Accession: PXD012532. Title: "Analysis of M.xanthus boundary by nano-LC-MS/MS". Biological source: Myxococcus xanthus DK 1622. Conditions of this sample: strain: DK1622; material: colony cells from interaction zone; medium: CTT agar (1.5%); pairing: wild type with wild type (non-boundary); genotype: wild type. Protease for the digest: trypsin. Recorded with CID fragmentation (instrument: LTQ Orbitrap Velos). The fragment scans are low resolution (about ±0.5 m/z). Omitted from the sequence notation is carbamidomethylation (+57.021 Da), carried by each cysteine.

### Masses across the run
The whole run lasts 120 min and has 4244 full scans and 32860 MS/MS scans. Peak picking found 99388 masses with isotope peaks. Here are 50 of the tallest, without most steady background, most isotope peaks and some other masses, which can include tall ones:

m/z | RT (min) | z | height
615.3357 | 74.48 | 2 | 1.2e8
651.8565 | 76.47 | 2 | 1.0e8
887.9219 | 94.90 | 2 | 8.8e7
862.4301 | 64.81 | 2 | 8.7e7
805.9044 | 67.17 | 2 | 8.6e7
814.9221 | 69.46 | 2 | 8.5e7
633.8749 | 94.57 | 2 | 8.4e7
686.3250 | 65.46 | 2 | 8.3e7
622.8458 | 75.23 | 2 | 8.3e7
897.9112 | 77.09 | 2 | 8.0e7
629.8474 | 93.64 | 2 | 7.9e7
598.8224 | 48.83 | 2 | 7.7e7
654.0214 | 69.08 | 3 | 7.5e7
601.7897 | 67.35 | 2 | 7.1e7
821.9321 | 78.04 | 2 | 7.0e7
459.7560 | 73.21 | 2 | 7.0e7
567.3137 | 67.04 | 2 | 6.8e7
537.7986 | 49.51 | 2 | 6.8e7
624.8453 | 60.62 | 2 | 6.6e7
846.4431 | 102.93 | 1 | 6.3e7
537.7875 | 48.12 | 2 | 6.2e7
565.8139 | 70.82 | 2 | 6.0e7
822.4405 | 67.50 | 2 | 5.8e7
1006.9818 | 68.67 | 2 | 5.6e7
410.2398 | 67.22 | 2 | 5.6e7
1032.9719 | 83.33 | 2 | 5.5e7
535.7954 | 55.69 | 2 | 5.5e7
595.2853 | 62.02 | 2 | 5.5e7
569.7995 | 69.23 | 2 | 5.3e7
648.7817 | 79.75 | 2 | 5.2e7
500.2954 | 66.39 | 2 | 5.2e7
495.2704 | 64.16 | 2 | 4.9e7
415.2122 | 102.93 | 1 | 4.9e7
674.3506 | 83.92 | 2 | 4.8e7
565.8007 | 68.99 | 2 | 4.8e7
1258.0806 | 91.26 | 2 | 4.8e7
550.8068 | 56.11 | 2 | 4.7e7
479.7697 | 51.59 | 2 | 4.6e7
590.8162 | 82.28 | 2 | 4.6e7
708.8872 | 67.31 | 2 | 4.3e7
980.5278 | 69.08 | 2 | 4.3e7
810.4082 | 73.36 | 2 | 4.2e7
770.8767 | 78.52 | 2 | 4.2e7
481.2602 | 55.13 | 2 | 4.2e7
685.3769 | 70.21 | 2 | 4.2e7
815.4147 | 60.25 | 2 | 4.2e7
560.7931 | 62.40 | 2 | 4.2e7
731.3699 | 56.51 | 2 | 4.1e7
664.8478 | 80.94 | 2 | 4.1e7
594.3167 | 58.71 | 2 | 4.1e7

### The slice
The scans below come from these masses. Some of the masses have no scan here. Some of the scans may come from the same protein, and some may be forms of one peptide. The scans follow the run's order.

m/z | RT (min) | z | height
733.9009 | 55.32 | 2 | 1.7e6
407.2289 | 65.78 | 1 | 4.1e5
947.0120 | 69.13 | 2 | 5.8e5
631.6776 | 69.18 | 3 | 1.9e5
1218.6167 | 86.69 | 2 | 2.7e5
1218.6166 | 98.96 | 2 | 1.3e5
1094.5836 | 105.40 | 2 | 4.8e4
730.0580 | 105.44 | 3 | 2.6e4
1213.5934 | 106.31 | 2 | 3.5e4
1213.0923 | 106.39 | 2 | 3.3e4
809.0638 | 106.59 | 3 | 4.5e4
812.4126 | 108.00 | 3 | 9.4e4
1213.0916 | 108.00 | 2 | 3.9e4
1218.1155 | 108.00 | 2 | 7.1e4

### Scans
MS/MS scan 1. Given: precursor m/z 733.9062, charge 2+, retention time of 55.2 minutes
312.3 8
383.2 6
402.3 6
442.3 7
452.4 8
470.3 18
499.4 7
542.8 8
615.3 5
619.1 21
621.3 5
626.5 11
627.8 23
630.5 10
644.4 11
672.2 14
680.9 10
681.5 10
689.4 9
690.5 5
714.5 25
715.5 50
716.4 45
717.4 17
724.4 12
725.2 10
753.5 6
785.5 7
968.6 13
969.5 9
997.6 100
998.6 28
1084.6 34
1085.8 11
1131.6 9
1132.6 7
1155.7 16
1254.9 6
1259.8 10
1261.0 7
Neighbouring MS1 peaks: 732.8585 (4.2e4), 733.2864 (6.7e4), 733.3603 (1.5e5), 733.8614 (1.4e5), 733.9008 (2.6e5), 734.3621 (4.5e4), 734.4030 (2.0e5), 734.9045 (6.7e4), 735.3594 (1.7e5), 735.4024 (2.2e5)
Possible identities:
  VIVASPDAPTNGLGR [firm]
Protein: Uncharacterized protein (MXAN_7212, Q1CW98)
Labelled peaks: b3+ 312.3, b4+ 383.2, y4+ 402.3, b5-H2O+ 452.4, b5+ 470.3, y11++ 542.8, y13++ 627.8, y7+ 714.5, b8+ 753.5, y8+ 785.5, y10+ 997.6, y10+ iso1 998.6, y11+ 1084.6, y12+ 1155.7

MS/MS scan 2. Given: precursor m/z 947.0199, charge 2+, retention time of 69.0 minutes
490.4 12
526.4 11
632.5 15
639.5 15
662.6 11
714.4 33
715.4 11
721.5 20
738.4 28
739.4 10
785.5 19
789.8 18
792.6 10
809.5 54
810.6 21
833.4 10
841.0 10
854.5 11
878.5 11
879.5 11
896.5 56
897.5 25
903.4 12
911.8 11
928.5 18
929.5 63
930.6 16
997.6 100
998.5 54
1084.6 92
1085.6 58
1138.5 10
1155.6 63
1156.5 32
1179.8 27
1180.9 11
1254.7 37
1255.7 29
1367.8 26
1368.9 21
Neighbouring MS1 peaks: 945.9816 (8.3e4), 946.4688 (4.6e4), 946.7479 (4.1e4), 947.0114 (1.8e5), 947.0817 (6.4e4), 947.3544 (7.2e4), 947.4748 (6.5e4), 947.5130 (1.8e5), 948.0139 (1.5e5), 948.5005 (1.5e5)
Relative to scan 1, the neutral mass is about 426.23 Da heavier. Recurring here: scan 1's y7+, y8+, y10+, y11+ and y12+. Moved by the same mass: that scan's b3+ to 738.4 (b7+ here), b4+ to 809.5 (b8+ here), b5+ to 896.5 (b9+ here), b8+ to 1179.8 (b12+ here).
Possible identities:
  GQLQVIVASPDAPTNGLGR [good]
Protein: Uncharacterized protein (MXAN_7212, Q1CW98)
Labelled peaks: b5+ 526.4, b6+ 639.5, y7+ 714.4, y7+ iso1 715.4, b7-NH3+ 721.5, b7+ 738.4, b7+ iso1 739.4, y8+ 785.5, b8-NH3+ 792.6, b8+ 809.5, b8+ iso1 810.6, y17++ 854.5, b9-H2O+ 878.5, b9-NH3+ 879.5, b9+ 896.5, b9+ iso1 897.5, y10+ 997.6, y10+ iso1 998.5, y11+ 1084.6, y11+ iso1 1085.6, y12+ 1155.6, y12+ iso1 1156.5, b12+ 1179.8, b12+ iso1 1180.9, y13+ 1254.7, y13+ iso1 1255.7, y14+ 1367.8, y14+ iso1 1368.9

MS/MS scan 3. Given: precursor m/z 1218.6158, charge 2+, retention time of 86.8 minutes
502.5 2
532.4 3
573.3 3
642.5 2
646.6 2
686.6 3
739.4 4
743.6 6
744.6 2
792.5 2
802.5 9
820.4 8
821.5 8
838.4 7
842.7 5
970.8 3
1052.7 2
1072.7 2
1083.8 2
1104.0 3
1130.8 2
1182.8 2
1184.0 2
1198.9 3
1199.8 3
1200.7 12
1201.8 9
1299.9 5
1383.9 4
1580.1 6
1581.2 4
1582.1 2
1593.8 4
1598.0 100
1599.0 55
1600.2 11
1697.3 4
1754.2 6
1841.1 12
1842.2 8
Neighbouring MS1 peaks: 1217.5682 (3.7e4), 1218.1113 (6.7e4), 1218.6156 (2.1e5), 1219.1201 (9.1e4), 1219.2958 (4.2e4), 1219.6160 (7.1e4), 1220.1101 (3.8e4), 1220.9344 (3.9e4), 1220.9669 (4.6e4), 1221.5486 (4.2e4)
Possible identities:
  CSFTVSGVPSNTDLQVGLAAGGGLK at M+1 [good]
Protein: Uncharacterized protein (MXAN_7212, Q1CW98)
Labelled peaks: y6+ 502.5, y8+ 686.6, b7+ 739.4, y9+ 743.6, y9+ iso1 744.6, b8-H2O+ 820.4, b8-NH3+ 821.5, b8+ 838.4, y10+ 842.7, y12+ 1083.8, y13+ 1198.9, y14+ 1299.9, y17-H2O+ 1580.1, y17-H2O+ iso1 1581.2, b15+ 1593.8, y17+ 1598.0, y17+ iso1 1599.0, y19+ 1754.2, y20+ 1841.1, y20+ iso1 1842.2

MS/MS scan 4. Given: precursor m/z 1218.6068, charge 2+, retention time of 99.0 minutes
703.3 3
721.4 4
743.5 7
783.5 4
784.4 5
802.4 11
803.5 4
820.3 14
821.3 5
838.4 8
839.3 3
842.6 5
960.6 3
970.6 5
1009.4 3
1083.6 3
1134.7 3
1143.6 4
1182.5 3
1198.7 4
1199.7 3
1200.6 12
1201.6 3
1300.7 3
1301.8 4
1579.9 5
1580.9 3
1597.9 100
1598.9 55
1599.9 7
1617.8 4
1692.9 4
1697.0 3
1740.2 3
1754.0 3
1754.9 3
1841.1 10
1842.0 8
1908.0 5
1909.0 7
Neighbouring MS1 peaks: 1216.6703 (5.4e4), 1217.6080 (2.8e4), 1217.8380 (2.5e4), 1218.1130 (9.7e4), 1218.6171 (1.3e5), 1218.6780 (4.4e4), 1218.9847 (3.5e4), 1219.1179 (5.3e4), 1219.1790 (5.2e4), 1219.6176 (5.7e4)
Possible identities:
  CSFTVSGVPSNTDLQVGLAAGGGLK at M+1 [good]
Protein: Uncharacterized protein (MXAN_7212, Q1CW98)
Labelled peaks: b7-H2O+ 721.4, y9+ 743.5, b8-H2O+ 820.3, b8-H2O+ iso1 821.3, b8+ 838.4, b8+ iso1 839.3, y10+ 842.6, y11+ 970.6, y12+ 1083.6, y13+ 1198.7, y13+ iso1 1199.7, y17-H2O+ 1579.9, y17+ 1597.9, y17+ iso1 1598.9, b16+ 1692.9, y18+ 1697.0, y19+ 1754.0, y19+ iso1 1754.9, y20+ 1841.1, y20+ iso1 1842.0

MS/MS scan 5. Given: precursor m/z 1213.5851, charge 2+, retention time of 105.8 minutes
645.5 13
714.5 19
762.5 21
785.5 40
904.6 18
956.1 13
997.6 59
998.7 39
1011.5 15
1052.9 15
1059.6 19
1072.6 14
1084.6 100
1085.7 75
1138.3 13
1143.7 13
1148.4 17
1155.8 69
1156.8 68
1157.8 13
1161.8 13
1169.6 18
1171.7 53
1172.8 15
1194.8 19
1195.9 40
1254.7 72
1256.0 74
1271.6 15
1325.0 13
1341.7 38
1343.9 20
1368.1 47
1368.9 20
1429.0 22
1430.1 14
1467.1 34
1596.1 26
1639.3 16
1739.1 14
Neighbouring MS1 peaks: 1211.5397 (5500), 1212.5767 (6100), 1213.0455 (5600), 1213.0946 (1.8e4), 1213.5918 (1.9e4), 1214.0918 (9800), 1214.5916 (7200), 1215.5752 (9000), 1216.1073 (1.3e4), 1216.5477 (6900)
Compared with scan 2, the neutral mass is about 533.13 Da heavier. Recurring here: that scan's y7+, y8+, y10+, y11+, y12+, y13+ and y14+. Moved by the same mass: that scan's b5+ to 1059.6 (b10+ here), b7+ to 1271.6 (b12+ here).
Possible identities:
  ADDACGQLQ[Deamidated]VIVASPDAPTNGLGR [fair]
  ADDACGQ[Deamidated]LQVIVASPDAPTNGLGR [speculative]
Protein: Uncharacterized protein (MXAN_7212, Q1CW98)
Labelled peaks for the first candidate: y7+ 714.5, y8+ 785.5, y10+ 997.6, y10+ iso1 998.7, b10+ 1059.6, y11+ 1084.6, y11+ iso1 1085.7, y12+ 1155.8, y13+ 1254.7, b12+ 1271.6, y14+ 1368.1, y14+ iso1 1368.9, y15+ 1467.1, y16+ 1596.1

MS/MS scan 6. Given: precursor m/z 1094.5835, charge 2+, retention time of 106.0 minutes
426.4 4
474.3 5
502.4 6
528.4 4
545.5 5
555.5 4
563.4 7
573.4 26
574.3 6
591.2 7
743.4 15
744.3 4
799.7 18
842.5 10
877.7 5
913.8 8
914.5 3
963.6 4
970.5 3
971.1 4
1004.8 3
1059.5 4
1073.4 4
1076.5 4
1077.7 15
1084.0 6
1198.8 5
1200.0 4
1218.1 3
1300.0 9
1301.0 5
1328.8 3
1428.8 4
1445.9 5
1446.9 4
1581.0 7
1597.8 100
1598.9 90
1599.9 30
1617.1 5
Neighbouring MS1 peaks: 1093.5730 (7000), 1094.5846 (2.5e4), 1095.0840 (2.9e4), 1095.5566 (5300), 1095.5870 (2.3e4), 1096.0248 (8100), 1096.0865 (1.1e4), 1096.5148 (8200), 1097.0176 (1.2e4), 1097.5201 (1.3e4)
Possible identities:
  FTVSGVPSNTDLQVGLAAGGGLK [good]
Protein: Uncharacterized protein (MXAN_7212, Q1CW98)
Labelled peaks: b5-H2O+ 474.3, y6+ 502.4, y7-H2O+ 555.5, a6+ 563.4, y7+ or b6-H2O+ 573.4, y9+ 743.4, y9+ iso1 744.3, y17++ 799.7, y10+ 842.5, y19++ 877.7, a11+ 1077.7, y13+ 1198.8, y13+ iso1 1200.0, y14+ 1300.0, y14+ iso1 1301.0, b13-H2O+ 1328.8, b14-NH3+ 1428.8, b14+ 1445.9, b14+ iso1 1446.9, y17-NH3+ 1581.0, y17+ 1597.8, y17+ iso1 1598.9

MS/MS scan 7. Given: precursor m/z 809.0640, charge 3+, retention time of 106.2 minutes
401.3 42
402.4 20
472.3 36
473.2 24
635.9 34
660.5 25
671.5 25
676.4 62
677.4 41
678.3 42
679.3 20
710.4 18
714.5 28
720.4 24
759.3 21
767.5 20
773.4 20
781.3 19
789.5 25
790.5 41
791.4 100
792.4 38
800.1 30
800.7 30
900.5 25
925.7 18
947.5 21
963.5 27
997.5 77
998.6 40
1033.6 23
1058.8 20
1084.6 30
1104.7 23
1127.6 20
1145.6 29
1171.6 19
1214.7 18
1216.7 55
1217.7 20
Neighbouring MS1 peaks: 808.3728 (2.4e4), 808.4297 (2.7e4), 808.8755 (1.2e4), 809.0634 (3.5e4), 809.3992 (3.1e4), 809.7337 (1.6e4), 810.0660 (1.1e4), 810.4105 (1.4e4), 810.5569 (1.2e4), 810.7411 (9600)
Relative to scan 2, the neutral mass is about 532.14 Da heavier. The peaks in common include that scan's y7+, y10+ and y11+. Shifted by that mass: scan 2's b6+ to 1171.6 (b11+ here).
Possible identities:
  ADDACGQLQVIVASPDAPTNGLGR [good]
Protein: Uncharacterized protein (MXAN_7212, Q1CW98)
Labelled peaks: b12++ 635.9, b13++ 671.5, y7+ 714.5, y8-H2O+ 767.5, y9+ 900.5, y19++ 947.5, y10+ 997.5, y10+ iso1 998.6, y11+ 1084.6, b11+ 1171.6

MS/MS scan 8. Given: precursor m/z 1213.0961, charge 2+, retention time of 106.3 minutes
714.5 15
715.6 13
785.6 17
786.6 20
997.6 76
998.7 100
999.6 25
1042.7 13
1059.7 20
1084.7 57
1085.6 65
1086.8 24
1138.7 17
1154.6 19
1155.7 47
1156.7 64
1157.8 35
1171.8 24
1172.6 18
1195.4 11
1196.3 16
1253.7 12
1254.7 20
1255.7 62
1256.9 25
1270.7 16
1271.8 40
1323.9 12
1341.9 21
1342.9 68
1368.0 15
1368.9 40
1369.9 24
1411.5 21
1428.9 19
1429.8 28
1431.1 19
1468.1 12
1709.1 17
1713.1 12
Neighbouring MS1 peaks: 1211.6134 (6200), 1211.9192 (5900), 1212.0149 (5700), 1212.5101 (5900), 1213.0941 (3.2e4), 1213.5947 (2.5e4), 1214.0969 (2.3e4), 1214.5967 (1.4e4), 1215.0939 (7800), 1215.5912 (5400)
The same neutral mass as scan 7, at another charge and at about the same time. Recurring here: that scan's b11+, y7+, y10+ and y11+.
Possible identities:
  ADDACGQLQVIVASPDAPTNGLGR [good]
Protein: Uncharacterized protein (MXAN_7212, Q1CW98)
Labelled peaks: y7+ 714.5, y8+ 785.6, y10+ 997.6, y11+ 1084.7, y12-NH3+ 1138.7, b11-NH3+ 1154.6, y12+ 1155.7, b11+ 1171.8, b11+ iso1 1172.6, b12-NH3+ 1253.7, y13+ 1254.7, b12+ 1270.7, b13+ 1341.9, y14+ 1368.0, b14+ 1428.9

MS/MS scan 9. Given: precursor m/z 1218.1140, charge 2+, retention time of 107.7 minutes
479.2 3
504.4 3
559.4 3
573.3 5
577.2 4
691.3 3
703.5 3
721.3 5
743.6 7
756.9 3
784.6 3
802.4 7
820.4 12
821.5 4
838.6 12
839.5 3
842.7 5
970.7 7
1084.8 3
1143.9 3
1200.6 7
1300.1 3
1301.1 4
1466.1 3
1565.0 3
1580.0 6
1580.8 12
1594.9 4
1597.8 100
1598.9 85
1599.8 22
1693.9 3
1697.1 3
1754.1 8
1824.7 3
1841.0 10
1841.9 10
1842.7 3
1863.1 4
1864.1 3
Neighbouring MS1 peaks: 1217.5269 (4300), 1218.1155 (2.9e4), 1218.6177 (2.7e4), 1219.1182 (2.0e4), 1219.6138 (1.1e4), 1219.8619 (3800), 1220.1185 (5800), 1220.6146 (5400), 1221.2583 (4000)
Compared with scan 6, this peptide measures about 247.06 Da heavier. Recurring here: scan 6's y9+, y10+ and y17+.
Possible identities:
  CSFTVSGVPSNTDLQVGLAAGGGLK [good]
Protein: Uncharacterized protein (MXAN_7212, Q1CW98)
Labelled peaks: y7+ 573.3, b5-H2O+ 577.2, b7-H2O+ 721.3, y9+ 743.6, b8-H2O+ 820.4, b8+ 838.6, b8+ iso1 839.5, y10+ 842.7, y11+ 970.7, y17-H2O+ 1580.0, y17-NH3+ 1580.8, y17+ 1597.8, y17+ iso1 1598.9, y18+ 1697.1, y19+ 1754.1, y20+ 1841.0, y20+ iso1 1841.9, b18+ 1863.1, b18+ iso1 1864.1

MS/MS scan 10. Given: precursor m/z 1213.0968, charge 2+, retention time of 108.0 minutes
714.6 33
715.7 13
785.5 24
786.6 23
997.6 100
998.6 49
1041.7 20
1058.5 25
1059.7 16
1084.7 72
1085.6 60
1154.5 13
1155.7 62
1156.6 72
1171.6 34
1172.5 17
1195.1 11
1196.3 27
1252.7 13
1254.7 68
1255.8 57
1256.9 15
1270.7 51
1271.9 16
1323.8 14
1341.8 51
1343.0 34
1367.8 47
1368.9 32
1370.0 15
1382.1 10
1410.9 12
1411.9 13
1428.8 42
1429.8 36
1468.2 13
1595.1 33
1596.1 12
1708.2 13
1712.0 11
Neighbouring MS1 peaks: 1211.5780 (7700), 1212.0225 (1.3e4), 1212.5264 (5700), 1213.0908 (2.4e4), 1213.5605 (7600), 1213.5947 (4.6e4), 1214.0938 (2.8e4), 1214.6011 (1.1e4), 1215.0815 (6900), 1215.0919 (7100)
Same precursor as scan 8, but 2 min later. The peaks in common include that scan's b14+, y7+, y8+, y10+, y11+, y12+, y13+ and y14+.
Possible identities:
  ADDACGQLQVIVASPDAPTNGLGR [good]
Protein: Uncharacterized protein (MXAN_7212, Q1CW98)
Labelled peaks: y7+ 714.6, y7+ iso1 715.7, y8+ 785.5, y10+ 997.6, y10+ iso1 998.6, b10+ 1058.5, b10+ iso1 1059.7, y11+ 1084.7, y11+ iso1 1085.6, b11-NH3+ 1154.5, y12+ 1155.7, b11+ 1171.6, b11+ iso1 1172.5, b12-H2O+ 1252.7, y13+ 1254.7, y13+ iso1 1255.8, b12+ 1270.7, b13-H2O+ 1323.8, b13+ 1341.8, b13+ iso1 1343.0, y14+ 1367.8, y14+ iso1 1368.9, b14+ 1428.8, b14+ iso1 1429.8, y16+ 1595.1, y16+ iso1 1596.1, y17+ 1708.2

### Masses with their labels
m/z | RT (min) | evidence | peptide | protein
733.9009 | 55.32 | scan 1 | VIVASPDAPTNGLGR | Uncharacterized protein (Q1CW98)
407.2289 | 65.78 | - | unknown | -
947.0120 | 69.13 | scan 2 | GQLQVIVASPDAPTNGLGR | Uncharacterized protein (Q1CW98)
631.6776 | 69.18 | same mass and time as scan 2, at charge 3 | GQLQVIVASPDAPTNGLGR | Uncharacterized protein (Q1CW98)
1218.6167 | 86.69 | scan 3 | CSFTVSGVPSNTDLQVGLAAGGGLK at M+1 | Uncharacterized protein (Q1CW98)
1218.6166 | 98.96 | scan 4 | CSFTVSGVPSNTDLQVGLAAGGGLK at M+1 | Uncharacterized protein (Q1CW98)
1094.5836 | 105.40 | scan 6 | FTVSGVPSNTDLQVGLAAGGGLK | Uncharacterized protein (Q1CW98)
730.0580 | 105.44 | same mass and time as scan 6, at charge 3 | FTVSGVPSNTDLQVGLAAGGGLK | Uncharacterized protein (Q1CW98)
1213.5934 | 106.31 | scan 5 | ADDACGQLQ[Deamidated]VIVASPDAPTNGLGR (site uncertain) | Uncharacterized protein (Q1CW98)
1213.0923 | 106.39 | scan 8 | ADDACGQLQVIVASPDAPTNGLGR | Uncharacterized protein (Q1CW98)
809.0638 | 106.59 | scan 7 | ADDACGQLQVIVASPDAPTNGLGR | Uncharacterized protein (Q1CW98)
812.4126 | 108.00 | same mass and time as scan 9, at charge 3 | CSFTVSGVPSNTDLQVGLAAGGGLK | Uncharacterized protein (Q1CW98)
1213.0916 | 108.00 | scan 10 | ADDACGQLQVIVASPDAPTNGLGR | Uncharacterized protein (Q1CW98)
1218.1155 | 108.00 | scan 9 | CSFTVSGVPSNTDLQVGLAAGGGLK | Uncharacterized protein (Q1CW98)

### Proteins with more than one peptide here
- Scans 1, 2, 3, 4, 5, 6, 7, 8, 9 and 10: 5 peptides of Uncharacterized protein (MXAN_7212, Q1CW98). These scans cover residues 56-79 and 90-114 of its 148 residues.